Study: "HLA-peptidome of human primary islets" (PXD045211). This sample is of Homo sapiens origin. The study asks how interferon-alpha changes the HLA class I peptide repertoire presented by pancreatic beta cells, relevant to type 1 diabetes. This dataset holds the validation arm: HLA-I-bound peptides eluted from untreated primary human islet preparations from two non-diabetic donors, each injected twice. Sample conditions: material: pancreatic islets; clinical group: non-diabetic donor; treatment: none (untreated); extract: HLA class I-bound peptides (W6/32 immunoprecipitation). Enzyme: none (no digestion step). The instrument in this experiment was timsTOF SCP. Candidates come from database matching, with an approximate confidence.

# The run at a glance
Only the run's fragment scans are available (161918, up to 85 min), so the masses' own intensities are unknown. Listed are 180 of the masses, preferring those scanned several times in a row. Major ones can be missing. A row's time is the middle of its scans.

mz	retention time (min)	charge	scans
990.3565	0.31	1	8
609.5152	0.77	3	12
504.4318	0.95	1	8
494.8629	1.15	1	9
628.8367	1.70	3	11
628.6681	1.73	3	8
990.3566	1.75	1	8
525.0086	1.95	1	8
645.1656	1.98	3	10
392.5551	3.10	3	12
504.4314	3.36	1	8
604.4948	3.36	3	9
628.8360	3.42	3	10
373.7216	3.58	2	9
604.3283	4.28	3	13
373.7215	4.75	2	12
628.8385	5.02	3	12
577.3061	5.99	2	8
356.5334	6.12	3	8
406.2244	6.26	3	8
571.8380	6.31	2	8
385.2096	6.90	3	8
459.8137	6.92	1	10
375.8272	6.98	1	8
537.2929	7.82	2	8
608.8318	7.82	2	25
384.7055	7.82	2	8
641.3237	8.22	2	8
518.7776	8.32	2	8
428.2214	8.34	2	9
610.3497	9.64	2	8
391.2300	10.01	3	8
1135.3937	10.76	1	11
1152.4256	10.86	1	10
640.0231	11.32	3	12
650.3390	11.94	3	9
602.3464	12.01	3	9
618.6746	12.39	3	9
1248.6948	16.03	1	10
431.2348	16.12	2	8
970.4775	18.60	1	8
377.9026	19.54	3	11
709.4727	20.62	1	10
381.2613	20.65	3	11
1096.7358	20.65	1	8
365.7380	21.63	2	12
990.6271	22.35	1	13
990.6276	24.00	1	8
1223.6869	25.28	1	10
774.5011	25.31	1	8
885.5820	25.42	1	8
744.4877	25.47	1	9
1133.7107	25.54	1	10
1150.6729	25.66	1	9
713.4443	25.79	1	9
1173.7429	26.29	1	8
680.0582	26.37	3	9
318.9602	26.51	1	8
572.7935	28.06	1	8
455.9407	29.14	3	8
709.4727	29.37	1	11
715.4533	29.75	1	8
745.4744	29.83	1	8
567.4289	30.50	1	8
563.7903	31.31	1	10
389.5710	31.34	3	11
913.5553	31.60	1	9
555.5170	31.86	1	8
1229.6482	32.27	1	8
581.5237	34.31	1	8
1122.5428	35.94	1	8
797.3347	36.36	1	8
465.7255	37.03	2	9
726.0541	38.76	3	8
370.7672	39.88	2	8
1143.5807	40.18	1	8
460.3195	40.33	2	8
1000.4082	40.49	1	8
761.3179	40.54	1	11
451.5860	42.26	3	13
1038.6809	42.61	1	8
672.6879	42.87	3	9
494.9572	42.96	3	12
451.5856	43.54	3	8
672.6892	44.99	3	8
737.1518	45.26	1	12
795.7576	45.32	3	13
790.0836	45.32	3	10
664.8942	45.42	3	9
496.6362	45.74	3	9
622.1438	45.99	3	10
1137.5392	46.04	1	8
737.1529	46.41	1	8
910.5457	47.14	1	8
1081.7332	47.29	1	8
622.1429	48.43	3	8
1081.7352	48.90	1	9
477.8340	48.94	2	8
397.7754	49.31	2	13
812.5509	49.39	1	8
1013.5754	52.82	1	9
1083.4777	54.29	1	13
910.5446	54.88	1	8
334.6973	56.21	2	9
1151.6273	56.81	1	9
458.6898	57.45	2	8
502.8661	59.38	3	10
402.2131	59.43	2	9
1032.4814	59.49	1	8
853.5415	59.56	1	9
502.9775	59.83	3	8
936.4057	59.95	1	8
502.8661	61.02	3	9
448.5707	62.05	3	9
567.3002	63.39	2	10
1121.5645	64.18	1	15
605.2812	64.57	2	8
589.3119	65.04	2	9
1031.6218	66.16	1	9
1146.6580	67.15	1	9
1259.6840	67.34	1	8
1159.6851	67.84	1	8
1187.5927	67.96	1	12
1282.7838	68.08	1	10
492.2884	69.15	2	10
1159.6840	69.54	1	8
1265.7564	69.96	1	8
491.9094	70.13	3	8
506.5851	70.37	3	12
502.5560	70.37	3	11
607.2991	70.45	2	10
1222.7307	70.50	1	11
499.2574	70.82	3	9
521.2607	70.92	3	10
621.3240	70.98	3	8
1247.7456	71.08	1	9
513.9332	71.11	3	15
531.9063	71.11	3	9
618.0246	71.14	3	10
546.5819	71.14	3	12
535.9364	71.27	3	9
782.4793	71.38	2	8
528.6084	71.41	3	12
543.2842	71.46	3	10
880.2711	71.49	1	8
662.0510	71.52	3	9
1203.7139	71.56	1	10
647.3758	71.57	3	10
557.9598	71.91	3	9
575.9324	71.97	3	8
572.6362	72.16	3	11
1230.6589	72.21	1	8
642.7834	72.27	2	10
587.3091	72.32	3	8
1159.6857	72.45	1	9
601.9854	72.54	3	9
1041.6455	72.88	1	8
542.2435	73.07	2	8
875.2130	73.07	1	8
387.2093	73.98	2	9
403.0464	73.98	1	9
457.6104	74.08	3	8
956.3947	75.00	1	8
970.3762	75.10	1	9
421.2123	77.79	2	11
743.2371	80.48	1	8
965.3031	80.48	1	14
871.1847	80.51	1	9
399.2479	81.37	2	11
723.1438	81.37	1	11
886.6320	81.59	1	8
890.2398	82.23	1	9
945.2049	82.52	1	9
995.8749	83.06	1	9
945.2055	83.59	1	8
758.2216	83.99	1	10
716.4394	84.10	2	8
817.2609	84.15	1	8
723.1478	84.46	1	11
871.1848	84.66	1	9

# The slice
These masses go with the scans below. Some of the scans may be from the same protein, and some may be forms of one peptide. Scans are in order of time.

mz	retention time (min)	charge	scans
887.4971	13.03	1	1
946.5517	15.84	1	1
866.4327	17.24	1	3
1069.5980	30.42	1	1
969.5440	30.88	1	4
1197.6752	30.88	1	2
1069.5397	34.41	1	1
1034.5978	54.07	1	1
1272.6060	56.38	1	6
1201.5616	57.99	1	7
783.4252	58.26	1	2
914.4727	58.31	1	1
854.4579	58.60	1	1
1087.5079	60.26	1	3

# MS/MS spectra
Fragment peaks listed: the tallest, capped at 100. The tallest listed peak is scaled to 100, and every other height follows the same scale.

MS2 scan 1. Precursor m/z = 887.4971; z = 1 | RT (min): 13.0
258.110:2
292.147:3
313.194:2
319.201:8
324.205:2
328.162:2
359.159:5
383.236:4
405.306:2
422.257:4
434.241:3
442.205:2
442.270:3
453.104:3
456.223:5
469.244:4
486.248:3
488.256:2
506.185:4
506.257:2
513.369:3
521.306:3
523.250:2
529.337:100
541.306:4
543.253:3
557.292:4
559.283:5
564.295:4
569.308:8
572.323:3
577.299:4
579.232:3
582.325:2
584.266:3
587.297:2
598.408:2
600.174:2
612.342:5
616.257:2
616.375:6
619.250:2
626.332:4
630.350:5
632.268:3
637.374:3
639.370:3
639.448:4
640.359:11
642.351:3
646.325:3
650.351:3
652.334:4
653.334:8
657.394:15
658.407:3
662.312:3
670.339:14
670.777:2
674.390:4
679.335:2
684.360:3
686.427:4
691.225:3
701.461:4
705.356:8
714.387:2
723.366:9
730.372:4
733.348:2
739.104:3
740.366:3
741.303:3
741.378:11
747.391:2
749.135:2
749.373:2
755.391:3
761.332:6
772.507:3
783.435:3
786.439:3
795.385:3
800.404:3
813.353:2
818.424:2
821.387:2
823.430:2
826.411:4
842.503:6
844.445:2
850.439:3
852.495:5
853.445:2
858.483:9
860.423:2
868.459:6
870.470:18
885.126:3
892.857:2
Peak annotations: 319.201 = y3 +TAK; 529.337 = y5 +PL; 657.394 = y6 +Q; 786.439 = y7 +E; 359.159 = b3 +TEQ; 456.223 = b4 +P; 569.308 = b5 +L; 670.339 = b6 +T; 741.378 = b7 +A; 639.370 = y6-H2O; 640.359 = y6-NH3; 652.334 = b6-H2O; 653.334 = b6-NH3; 723.366 = b7-H2O; 541.306 = a5; 642.351 = a6; 870.470 = parent-NH3; 258.110 = internal-EQ; 383.236 = internal-PLTA; 658.407 = y6 M+1
Sequence: TEQPLTAK, probability 0.99
From: Nucleotide exchange factor SIL1 (SIL1, Q9H173)

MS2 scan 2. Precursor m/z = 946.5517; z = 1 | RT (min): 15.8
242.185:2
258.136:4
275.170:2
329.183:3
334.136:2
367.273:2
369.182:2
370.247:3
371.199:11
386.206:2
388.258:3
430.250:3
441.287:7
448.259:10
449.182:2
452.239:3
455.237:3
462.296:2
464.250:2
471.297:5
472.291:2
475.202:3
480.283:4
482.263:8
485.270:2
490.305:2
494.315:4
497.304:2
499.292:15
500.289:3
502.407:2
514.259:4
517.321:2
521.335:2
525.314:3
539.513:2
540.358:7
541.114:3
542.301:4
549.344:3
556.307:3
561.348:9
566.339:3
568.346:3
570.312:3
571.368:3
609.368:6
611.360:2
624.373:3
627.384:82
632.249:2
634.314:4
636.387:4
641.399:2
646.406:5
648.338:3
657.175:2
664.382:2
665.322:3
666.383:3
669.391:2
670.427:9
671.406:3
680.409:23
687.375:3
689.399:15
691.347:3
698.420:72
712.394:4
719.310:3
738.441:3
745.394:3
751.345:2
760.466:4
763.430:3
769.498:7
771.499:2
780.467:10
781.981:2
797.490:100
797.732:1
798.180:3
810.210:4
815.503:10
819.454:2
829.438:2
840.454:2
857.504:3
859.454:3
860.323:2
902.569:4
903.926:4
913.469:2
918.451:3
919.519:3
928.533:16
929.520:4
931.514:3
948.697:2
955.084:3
Peak annotations: 448.259 = y4; 561.348 = y5 +L; 689.399 = y6 +Q; 386.206 = b3 +KEQ; 499.292 = b4 +L; 627.384 = b5 +K; 698.420 = b6 +A; 797.490 = b7 +V; 430.250 = y4-H2O; 482.263 = b4-NH3; 609.368 = b5-H2O; 680.409 = b6-H2O; 780.467 = b7-NH3; 471.297 = a4; 670.427 = a6; 769.498 = a7; 928.533 = parent-H2O; 929.520 = parent-NH3; 242.185 = internal-LK; 370.247 = internal-QLK; 371.199 = internal-EQL; 441.287 = internal-QLKA; 500.289 = b4 M+1
Sequence: KEQLKAVM, probability 0.95
From: Albumin (ALB, P02768)

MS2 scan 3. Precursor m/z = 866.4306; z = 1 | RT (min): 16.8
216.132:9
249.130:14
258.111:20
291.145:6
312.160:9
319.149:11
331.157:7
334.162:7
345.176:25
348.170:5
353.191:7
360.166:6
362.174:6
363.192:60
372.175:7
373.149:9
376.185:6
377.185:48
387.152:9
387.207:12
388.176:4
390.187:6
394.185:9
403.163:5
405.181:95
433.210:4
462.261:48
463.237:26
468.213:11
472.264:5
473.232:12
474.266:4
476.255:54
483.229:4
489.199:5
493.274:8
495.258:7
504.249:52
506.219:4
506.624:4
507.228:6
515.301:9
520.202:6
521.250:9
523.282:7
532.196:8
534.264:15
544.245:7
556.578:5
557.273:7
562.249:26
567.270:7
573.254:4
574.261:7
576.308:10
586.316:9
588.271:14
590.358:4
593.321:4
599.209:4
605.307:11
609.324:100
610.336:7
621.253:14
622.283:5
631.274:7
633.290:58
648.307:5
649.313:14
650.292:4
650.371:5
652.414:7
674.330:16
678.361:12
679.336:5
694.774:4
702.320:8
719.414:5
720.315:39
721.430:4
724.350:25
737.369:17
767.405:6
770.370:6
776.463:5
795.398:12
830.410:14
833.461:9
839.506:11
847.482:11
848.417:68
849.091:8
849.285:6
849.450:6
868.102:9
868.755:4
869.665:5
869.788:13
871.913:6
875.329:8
Peak annotations: 363.192 = y3 +ESK; 462.261 = y4 +V; 609.324 = y5 +F; 724.350 = y6 +D; 795.398 = y7 +A; 258.111 = b3 +AAD; 405.181 = b4 +F; 504.249 = b5 +V; 633.290 = b6 +E; 720.315 = b7 +S; 216.132 = y2-H2O; 345.176 = y3-H2O; 702.320 = b7-H2O; 377.185 = a4; 476.255 = a5; 605.307 = a6; 848.417 = parent-H2O; 362.174 = internal-DFV; 376.185 = internal-FVE; 433.210 = internal-ADFV; 610.336 = y5 M+1
Sequence: AADFVESK, probability 0.99
From: Albumin (ALB, P02768)

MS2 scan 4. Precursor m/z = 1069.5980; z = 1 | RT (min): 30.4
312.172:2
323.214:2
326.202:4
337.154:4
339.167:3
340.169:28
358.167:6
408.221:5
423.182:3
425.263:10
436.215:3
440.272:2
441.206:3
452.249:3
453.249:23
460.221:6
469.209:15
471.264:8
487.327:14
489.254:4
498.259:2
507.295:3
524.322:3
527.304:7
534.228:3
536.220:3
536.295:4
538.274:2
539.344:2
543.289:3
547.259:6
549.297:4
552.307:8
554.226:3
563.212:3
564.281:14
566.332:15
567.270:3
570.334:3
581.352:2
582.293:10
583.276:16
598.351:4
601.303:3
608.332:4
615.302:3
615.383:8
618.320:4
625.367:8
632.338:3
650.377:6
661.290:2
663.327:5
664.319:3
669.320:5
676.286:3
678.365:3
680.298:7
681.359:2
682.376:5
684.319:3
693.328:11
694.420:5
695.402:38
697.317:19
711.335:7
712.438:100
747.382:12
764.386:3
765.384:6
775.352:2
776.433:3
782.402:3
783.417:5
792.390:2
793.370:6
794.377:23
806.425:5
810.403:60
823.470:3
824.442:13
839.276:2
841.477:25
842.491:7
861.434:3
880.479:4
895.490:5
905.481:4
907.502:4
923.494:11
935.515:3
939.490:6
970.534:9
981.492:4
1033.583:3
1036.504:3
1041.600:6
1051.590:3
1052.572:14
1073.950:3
Peak annotations: 487.327 = y4; 615.383 = y5 +Q; 712.438 = y6 +P; 841.477 = y7 +E; 970.534 = y8 +E; 358.167 = b3 +VEE; 583.276 = b5 +PQ; 697.317 = b6 +N; 810.403 = b7 +L; 923.494 = b8 +I; 598.351 = y5-NH3; 695.402 = y6-NH3; 823.470 = y7-H2O; 824.442 = y7-NH3; 680.298 = b6-NH3; 792.390 = b7-H2O; 793.370 = b7-NH3; 905.481 = b8-H2O; 669.320 = a6; 782.402 = a7; 895.490 = a8; 1051.590 = parent-H2O; 1052.572 = parent-NH3; 340.169 = internal-PQN; 453.249 = internal-PQNL; 469.209 = internal-EPQN; 566.332 = internal-PQNLI; 842.491 = y7 M+1
Sequence: VEEPQNLIK, probability 0.99
From: Albumin (ALB, P02768)

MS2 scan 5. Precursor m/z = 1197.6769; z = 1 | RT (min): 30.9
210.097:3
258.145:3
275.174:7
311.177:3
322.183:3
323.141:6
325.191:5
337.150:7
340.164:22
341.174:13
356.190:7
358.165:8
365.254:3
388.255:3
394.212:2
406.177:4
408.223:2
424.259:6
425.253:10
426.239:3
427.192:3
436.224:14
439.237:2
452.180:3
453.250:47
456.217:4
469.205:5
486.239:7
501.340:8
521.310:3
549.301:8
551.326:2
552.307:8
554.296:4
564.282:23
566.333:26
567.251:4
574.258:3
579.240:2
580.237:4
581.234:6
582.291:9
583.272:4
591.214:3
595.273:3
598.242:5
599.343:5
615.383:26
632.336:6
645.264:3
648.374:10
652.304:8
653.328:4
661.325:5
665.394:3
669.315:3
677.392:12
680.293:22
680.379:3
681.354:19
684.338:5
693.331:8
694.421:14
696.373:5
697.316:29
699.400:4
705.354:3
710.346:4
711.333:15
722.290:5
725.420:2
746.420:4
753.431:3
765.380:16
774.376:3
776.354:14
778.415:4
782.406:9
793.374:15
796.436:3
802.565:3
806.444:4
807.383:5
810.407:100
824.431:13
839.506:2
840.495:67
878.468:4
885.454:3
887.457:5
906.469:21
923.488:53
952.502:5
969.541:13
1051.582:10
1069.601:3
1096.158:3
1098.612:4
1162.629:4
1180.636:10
Compared with scan 4, the neutral mass is about 128.08 Da heavier. Shared peaks include scan 4's b3, b5, b6, b7 and b8. Moved by the same mass: scan 4's y7 to 969.541 (y8 here).
Peak annotations: 275.174 = y2 +KQ; 388.255 = y3 +I; 501.340 = y4 +L; 615.383 = y5 +N; 840.495 = y7 +PQ; 969.541 = y8 +E; 358.165 = b3 +VEE; 583.272 = b5 +PQ; 697.316 = b6 +N; 810.407 = b7 +L; 923.488 = b8 +I; 1051.582 = b9 +K; 952.502 = y8-NH3; 680.293 = b6-NH3; 793.374 = b7-NH3; 906.469 = b8-NH3; 669.315 = a6; 782.406 = a7; 1180.636 = parent-NH3; 340.164 = internal-PQN; 356.190 = internal-QNL; 453.250 = internal-PQNL; 469.205 = internal-EPQN; 566.333 = internal-PQNLI; 694.421 = internal-PQNLIK
Sequence: VEEPQNLIKQ, probability 0.90
From: Albumin (ALB, P02768)

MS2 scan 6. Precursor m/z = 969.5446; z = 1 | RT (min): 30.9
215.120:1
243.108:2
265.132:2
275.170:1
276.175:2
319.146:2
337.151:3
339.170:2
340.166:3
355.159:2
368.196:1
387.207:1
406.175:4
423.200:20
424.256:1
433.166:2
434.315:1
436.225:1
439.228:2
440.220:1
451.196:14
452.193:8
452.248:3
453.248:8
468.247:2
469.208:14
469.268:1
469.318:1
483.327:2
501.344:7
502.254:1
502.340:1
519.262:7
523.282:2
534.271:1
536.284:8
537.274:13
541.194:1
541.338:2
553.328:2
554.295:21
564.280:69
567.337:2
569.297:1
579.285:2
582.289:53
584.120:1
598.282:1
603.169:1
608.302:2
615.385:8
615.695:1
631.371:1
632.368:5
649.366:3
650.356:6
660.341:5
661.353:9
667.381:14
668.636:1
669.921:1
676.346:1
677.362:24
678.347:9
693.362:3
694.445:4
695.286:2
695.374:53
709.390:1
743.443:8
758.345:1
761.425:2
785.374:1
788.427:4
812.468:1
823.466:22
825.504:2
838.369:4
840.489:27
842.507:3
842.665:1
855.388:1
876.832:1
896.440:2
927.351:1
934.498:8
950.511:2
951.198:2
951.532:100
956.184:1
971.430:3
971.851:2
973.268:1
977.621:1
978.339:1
Relative to scan 5, this peptide measures about 228.13 Da lighter. The peaks in common include that scan's y2, y4, y5 and y7. Moved by the same mass: scan 5's b7 to 582.289 (b5 here), b9 to 823.466 (b7 here).
Peak annotations: 275.170 = y2 +KQ; 501.344 = y4 +LI; 615.385 = y5 +N; 743.443 = y6 +Q; 840.489 = y7 +P; 355.159 = b3 +EPQ; 469.208 = b4 +N; 582.289 = b5 +L; 695.374 = b6 +I; 823.466 = b7 +K; 483.327 = y4-H2O; 451.196 = b4-H2O; 452.193 = b4-NH3; 564.280 = b5-H2O; 677.362 = b6-H2O; 678.347 = b6-NH3; 554.295 = a5; 667.381 = a6; 951.532 = parent-H2O; 243.108 = internal-QN; 340.166 = internal-PQN; 453.248 = internal-PQNL; 469.318 = internal-NLIK; 502.340 = y4 M+1
Sequence: EPQNLIKQ, probability 0.99
From: Albumin (ALB, P02768)

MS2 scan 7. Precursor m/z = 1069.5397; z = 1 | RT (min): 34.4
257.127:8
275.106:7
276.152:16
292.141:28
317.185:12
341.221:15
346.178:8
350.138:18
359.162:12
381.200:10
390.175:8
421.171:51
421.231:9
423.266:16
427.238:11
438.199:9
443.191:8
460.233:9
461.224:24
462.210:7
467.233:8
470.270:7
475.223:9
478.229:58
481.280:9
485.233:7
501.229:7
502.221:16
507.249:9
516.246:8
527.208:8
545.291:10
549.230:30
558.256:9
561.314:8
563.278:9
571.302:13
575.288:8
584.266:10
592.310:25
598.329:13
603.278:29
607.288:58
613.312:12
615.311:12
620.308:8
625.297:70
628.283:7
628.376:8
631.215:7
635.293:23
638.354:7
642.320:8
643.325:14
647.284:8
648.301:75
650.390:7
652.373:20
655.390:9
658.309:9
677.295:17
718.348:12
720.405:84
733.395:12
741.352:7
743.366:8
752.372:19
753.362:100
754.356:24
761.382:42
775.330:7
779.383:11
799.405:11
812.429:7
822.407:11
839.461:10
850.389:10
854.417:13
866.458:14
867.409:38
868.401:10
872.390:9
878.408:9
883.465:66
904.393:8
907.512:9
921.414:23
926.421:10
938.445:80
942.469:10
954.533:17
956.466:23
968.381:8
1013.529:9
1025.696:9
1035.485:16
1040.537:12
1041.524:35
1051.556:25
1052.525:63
Peak annotations: 317.185 = y3 +NAL; 592.310 = y5 +FQ; 720.405 = y6 +K; 883.465 = y7 +Y; 350.138 = b3 +GEY; 478.229 = b4 +K; 625.297 = b5 +F; 753.362 = b6 +Q; 867.409 = b7 +N; 938.445 = b8 +A; 427.238 = y4-H2O; 575.288 = y5-NH3; 866.458 = y7-NH3; 460.233 = b4-H2O; 607.288 = b5-H2O; 850.389 = b7-NH3; 921.414 = b8-NH3; 1051.556 = parent-H2O; 1052.525 = parent-NH3; 390.175 = internal-FQN; 754.356 = b6 M+1; 868.401 = b7 M+1
Sequence: GEYKFQNAL, probability 0.99
From: Albumin (ALB, P02768)

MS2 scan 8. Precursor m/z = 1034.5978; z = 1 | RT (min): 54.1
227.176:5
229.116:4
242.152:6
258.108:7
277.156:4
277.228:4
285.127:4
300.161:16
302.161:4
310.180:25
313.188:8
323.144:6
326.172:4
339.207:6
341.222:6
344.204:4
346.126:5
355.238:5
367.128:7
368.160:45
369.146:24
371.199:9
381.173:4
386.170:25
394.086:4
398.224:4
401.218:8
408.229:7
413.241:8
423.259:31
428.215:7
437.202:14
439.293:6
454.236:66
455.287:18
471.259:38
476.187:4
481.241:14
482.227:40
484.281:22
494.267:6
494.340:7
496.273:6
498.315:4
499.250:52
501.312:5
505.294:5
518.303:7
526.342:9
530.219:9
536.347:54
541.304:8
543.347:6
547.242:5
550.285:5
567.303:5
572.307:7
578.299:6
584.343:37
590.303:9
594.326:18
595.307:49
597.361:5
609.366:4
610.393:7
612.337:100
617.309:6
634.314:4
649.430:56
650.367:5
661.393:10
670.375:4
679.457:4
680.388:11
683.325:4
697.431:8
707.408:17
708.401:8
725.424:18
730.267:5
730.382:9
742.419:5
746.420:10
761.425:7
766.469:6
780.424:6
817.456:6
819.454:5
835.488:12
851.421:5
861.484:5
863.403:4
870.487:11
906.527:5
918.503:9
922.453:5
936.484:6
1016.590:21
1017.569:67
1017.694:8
Peak annotations: 310.180 = y2 +YK; 423.259 = y3 +L; 536.347 = y4 +L; 649.430 = y5 +I; 835.488 = y7 +AD; 906.527 = y8 +A; 386.170 = b4; 499.250 = b5 +I; 612.337 = b6 +L; 725.424 = b7 +L; 368.160 = b4-H2O; 369.146 = b4-NH3; 481.241 = b5-H2O; 482.227 = b5-NH3; 594.326 = b6-H2O; 595.307 = b6-NH3; 707.408 = b7-H2O; 708.401 = b7-NH3; 870.487 = b8-H2O; 471.259 = a5; 584.343 = a6; 697.431 = a7; 1016.590 = parent-H2O; 1017.569 = parent-NH3; 227.176 = internal-IL; 229.116 = internal-DI; 258.108 = internal-AAD; 277.156 = internal-LY; 300.161 = internal-ADI; 371.199 = internal-AADI; 413.241 = internal-ADIL; 455.287 = internal-DILL
Sequence: QAADILLYK, probability 0.99
From: Tryptophan--tRNA ligase, mitochondrial (WARS2, Q9UGM6)

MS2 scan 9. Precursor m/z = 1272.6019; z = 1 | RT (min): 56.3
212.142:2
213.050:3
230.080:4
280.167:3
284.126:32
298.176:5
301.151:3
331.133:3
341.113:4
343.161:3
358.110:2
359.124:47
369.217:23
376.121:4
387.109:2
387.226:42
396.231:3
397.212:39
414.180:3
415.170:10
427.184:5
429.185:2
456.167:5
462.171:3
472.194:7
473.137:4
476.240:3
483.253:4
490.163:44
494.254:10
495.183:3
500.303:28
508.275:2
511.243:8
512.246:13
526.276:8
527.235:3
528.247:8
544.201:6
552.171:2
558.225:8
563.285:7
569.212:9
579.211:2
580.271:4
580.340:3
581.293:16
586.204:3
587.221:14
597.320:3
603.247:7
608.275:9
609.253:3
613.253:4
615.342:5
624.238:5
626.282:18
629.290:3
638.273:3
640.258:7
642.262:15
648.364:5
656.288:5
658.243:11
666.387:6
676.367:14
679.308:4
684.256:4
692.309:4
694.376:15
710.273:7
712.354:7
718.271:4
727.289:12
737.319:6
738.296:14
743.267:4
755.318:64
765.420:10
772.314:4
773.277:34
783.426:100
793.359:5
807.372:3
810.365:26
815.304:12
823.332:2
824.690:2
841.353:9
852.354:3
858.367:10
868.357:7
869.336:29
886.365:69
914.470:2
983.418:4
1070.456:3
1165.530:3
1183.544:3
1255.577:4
Peak annotations: 387.226 = y4; 500.303 = y5 +L; 615.342 = y6 +D; 783.426 = y8 +PA; 914.470 = y9 +M; 230.080 = b2 +ND; 359.124 = b3 +E; 490.163 = b4 +M; 587.221 = b5 +P; 658.243 = b6 +A; 773.277 = b7 +D; 886.365 = b8 +L; 983.418 = b9 +P; 1070.456 = b10 +S; 1183.544 = b11 +L; 369.217 = y4-H2O; 597.320 = y6-H2O; 765.420 = y8-H2O; 640.258 = b6-H2O; 868.357 = b8-H2O; 869.336 = b8-NH3; 1165.530 = b11-H2O; 331.133 = a3; 462.171 = a4; 858.367 = a8; 1255.577 = parent-NH3; 280.167 = internal-LPS-H2O; 284.126 = internal-PAD; 298.176 = internal-LPS; 358.110 = internal-DEM-H2O; 376.121 = internal-DEM; 397.212 = internal-PADL; 415.170 = internal-MPAD; 429.185 = internal-EMPA; 581.293 = internal-PADLPS
Sequence: NDEMPADLPSLA, probability 0.99
From: Albumin (ALB, P02768)

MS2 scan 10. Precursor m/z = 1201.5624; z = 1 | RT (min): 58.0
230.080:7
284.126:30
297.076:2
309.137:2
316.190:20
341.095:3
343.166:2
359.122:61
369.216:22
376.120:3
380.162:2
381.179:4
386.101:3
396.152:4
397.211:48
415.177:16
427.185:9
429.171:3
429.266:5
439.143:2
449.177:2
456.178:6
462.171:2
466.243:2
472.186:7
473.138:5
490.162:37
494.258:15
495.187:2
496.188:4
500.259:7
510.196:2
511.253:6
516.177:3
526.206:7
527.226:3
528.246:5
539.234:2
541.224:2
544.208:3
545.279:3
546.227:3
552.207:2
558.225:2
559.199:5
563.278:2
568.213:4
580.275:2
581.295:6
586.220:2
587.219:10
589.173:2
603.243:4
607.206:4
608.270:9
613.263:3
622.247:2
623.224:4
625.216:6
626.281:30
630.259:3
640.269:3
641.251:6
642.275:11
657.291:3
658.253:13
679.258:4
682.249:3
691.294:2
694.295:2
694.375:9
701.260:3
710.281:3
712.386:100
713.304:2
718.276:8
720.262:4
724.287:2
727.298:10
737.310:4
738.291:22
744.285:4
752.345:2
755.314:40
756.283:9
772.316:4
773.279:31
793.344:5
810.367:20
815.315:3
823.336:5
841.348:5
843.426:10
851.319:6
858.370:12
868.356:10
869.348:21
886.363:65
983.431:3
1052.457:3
Against scan 9, this peptide measures about 71.04 Da lighter. Shared peaks include that scan's b2, b3, b4, b5, b6, b7, b8 and b9. Shifted by that mass: scan 9's y4 to 316.190 (y3 here), y5 to 429.266 (y4 here), y8 to 712.386 (y7 here), y9 to 843.426 (y8 here).
Peak annotations: 316.190 = y3 +PSL; 429.266 = y4 +L; 712.386 = y7 +PAD; 843.426 = y8 +M; 230.080 = b2 +ND; 359.122 = b3 +E; 490.162 = b4 +M; 587.219 = b5 +P; 658.253 = b6 +A; 773.279 = b7 +D; 886.363 = b8 +L; 983.431 = b9 +P; 694.375 = y7-H2O; 868.356 = b8-H2O; 869.348 = b8-NH3; 1052.457 = b10-H2O; 462.171 = a4; 630.259 = a6; 858.370 = a8; 284.126 = internal-PAD; 376.120 = internal-DEM; 397.211 = internal-PADL; 494.258 = internal-PADLP; 581.295 = internal-PADLPS
Sequence: NDEMPADLPSL, probability 0.99
From: Albumin (ALB, P02768)

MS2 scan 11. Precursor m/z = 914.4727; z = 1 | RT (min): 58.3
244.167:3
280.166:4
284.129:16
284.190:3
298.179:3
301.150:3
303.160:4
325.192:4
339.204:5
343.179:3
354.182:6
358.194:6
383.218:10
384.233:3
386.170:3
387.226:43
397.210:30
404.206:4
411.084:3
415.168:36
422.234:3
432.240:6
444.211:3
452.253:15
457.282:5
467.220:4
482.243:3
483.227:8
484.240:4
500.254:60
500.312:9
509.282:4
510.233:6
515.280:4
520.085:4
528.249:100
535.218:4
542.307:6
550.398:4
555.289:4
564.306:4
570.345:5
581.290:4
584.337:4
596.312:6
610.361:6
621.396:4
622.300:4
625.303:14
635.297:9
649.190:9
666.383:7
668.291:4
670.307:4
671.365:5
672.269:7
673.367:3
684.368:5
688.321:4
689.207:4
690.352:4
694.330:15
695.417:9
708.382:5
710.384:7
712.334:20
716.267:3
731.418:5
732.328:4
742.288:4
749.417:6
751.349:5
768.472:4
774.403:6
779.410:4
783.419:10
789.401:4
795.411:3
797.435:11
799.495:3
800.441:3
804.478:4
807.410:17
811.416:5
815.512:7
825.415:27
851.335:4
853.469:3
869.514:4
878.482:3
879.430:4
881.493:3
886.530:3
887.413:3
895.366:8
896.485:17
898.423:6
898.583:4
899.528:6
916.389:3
Relative to scan 9, the neutral mass is about 358.13 Da lighter. Shared peaks include that scan's y4, y5 and y8. Shifted by that mass: that scan's b8 to 528.249 (b5 here), b9 to 625.303 (b6 here), b10 to 712.334 (b7 here), b11 to 825.415 (b8 here).
Peak annotations: 387.226 = y4; 500.312 = y5 +L; 783.419 = y8 +PAD; 415.168 = b4; 528.249 = b5 +L; 625.303 = b6 +P; 712.334 = b7 +S; 825.415 = b8 +L; 510.233 = b5-H2O; 694.330 = b7-H2O; 807.410 = b8-H2O; 500.254 = a5; 797.435 = a8; 280.166 = internal-LPS-H2O; 284.129 = internal-PAD; 298.179 = internal-LPS; 397.210 = internal-PADL; 581.290 = internal-PADLPS
Sequence: MPADLPSLA, probability 0.99
From: Albumin (ALB, P02768)

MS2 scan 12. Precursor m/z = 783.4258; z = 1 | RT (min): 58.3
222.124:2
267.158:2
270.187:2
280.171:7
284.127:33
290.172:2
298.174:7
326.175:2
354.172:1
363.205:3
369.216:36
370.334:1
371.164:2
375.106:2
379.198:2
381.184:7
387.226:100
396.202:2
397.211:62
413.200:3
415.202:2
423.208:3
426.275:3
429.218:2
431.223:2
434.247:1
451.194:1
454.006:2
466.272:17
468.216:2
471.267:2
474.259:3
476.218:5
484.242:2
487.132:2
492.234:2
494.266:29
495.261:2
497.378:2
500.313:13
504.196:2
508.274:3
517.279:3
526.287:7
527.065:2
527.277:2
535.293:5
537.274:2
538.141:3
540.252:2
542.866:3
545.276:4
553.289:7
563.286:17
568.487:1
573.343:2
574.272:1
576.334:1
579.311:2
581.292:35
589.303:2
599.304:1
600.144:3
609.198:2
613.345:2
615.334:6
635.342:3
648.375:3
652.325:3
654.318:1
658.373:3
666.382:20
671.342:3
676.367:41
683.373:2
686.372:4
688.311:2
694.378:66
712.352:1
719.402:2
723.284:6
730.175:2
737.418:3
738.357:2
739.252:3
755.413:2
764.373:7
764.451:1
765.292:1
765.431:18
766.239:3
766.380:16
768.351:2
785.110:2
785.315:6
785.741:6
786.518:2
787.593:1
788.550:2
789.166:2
Against scan 11, the neutral mass is about 131.05 Da lighter. The peaks in common include scan 11's y4 and y5. Moved by the same mass: scan 11's b4 to 284.127 (b3 here), b5 to 397.211 (b4 here), b6 to 494.266 (b5 here), b7 to 581.292 (b6 here), b8 to 694.378 (b7 here).
Peak annotations: 290.172 = y3 +SLA; 387.226 = y4 +P; 500.313 = y5 +L; 615.334 = y6 +D; 686.372 = y7 +A; 284.127 = b3 +PAD; 397.211 = b4 +L; 494.266 = b5 +P; 581.292 = b6 +S; 694.378 = b7 +L; 369.216 = y4-H2O; 379.198 = b4-H2O; 563.286 = b6-H2O; 676.367 = b7-H2O; 466.272 = a5; 666.382 = a7; 765.431 = parent-H2O; 766.380 = parent-NH3; 280.171 = internal-LPS-H2O; 298.174 = internal-LPS; 326.175 = internal-DLP; 413.200 = internal-DLPS; 495.261 = b5 M+1
Sequence: PADLPSLA, probability 0.98
From: Albumin (ALB, P02768)

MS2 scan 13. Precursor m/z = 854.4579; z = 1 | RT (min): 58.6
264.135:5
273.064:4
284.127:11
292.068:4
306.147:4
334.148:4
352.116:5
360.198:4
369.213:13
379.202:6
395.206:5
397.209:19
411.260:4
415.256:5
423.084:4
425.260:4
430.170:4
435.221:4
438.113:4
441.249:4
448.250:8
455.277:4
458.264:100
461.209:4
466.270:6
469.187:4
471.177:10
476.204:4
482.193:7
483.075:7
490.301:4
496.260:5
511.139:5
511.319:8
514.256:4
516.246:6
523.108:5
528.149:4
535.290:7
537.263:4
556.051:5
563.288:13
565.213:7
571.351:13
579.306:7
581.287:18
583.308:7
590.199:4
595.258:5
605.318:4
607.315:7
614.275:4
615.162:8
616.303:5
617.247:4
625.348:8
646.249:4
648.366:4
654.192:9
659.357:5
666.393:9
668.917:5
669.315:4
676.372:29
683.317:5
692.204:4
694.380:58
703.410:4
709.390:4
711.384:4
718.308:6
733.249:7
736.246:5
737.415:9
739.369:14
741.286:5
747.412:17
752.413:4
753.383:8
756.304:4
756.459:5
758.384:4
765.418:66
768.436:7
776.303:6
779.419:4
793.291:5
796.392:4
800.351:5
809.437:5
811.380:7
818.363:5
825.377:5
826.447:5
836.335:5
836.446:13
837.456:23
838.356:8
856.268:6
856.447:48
Compared with scan 12, this peptide measures about 71.03 Da heavier. The peaks in common include that scan's b3, b4, b6 and b7. Shifted by that mass: that scan's y4 to 458.264 (y5 here), y5 to 571.351 (y6 here).
Peak annotations: 458.264 = y5; 571.351 = y6 +L; 284.127 = b3 +PAD; 397.209 = b4 +L; 581.287 = b6 +PS; 694.380 = b7 +L; 765.418 = b8 +A; 379.202 = b4-H2O; 563.288 = b6-H2O; 676.372 = b7-H2O; 747.412 = b8-H2O; 369.213 = a4; 666.393 = a7; 737.415 = a8; 836.446 = parent-H2O; 411.260 = internal-LPSL
Sequence: PADLPSLAA, probability 0.90
From: Albumin (ALB, P02768)

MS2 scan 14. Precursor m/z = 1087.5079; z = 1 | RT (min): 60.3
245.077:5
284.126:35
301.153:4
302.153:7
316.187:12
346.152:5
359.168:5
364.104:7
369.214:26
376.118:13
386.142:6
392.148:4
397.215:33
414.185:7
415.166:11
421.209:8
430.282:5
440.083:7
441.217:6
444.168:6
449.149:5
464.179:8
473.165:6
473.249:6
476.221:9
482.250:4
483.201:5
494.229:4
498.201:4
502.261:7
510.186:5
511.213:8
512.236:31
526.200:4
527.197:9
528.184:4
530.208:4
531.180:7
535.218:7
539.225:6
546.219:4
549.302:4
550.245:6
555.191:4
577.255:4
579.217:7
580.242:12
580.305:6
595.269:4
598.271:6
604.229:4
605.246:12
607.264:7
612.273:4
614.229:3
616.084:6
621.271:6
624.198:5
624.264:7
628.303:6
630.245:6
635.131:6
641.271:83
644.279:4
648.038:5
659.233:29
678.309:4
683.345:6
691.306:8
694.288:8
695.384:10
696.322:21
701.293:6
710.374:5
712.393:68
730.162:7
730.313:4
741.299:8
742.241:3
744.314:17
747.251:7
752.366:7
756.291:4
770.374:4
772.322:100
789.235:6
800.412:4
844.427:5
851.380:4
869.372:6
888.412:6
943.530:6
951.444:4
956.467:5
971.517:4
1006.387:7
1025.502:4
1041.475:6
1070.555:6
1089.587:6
Relative to scan 10, the neutral mass is about 114.05 Da lighter. Shared peaks include that scan's y3 and y7. Shifted by that mass: scan 10's b5 to 473.165 (b4 here), b7 to 659.233 (b6 here), b8 to 772.322 (b7 here), b9 to 869.372 (b8 here).
Peak annotations: 316.187 = y3 +PSL; 712.393 = y7; 245.077 = b2 +DE; 376.118 = b3 +M; 473.165 = b4 +P; 659.233 = b6 +AD; 772.322 = b7 +L; 869.372 = b8 +P; 526.200 = b5-H2O; 744.314 = a7; 284.126 = internal-PAD; 397.215 = internal-PADL; 415.166 = internal-MPAD
Sequence: DEMPADLPSL, probability 0.99
From: Albumin (ALB, P02768)

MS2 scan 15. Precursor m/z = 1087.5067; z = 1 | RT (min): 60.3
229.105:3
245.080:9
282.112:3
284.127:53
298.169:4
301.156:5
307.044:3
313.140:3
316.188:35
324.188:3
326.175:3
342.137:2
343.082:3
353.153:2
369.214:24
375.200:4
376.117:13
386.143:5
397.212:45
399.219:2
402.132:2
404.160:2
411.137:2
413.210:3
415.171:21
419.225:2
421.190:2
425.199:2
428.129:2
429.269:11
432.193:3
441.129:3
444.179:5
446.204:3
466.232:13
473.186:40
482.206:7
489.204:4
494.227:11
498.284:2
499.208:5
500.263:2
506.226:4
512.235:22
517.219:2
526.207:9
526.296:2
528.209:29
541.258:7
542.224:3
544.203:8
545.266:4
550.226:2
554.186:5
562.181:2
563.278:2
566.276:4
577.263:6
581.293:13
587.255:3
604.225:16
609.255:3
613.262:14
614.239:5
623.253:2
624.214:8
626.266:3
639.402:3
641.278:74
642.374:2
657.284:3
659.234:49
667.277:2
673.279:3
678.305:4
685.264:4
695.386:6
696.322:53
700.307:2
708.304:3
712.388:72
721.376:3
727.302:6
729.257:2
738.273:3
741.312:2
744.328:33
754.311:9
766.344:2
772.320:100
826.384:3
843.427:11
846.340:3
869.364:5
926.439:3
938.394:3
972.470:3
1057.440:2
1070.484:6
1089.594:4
The same precursor as scan 14 and at about the same time. The peaks in common include that scan's b2, b3, b6, b7, b8, y3 and y7.
Peak annotations: 316.188 = y3 +PSL; 429.269 = y4 +L; 712.388 = y7 +PAD; 843.427 = y8 +M; 972.470 = y9 +E; 245.080 = b2 +DE; 376.117 = b3 +M; 544.203 = b5 +PA; 659.234 = b6 +D; 772.320 = b7 +L; 869.364 = b8 +P; 526.296 = y5-H2O; 526.207 = b5-H2O; 754.311 = b7-H2O; 938.394 = b9-H2O; 744.328 = a7; 1070.484 = parent-NH3; 284.127 = internal-PAD; 326.175 = internal-DLP; 397.212 = internal-PADL; 415.171 = internal-MPAD; 581.293 = internal-PADLPS
Sequence: DEMPADLPSL, probability 0.99
From: Albumin (ALB, P02768)

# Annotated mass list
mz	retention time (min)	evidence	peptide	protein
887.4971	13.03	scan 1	TEQPLTAK	SIL1
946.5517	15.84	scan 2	KEQLKAVM	ALB
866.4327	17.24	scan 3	AADFVESK	ALB
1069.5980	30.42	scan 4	VEEPQNLIK	ALB
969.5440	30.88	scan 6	EPQNLIKQ	ALB
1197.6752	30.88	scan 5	VEEPQNLIKQ	ALB
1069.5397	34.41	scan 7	GEYKFQNAL	ALB
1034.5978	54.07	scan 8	QAADILLYK	WARS2
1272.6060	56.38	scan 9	NDEMPADLPSLA	ALB
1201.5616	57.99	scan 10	NDEMPADLPSL	ALB
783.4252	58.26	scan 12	PADLPSLA	ALB
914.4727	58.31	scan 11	MPADLPSLA	ALB
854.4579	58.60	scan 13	PADLPSLAA	ALB
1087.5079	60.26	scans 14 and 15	DEMPADLPSL	ALB

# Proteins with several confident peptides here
- Scans 2, 3, 4, 5, 6, 7, 9, 10, 11, 12, 13, 14 and 15: 12 peptides of Albumin (ALB, P02768). These scans cover residues 319-337, 405-414, 423-431 and 565-572 of its 609 residues.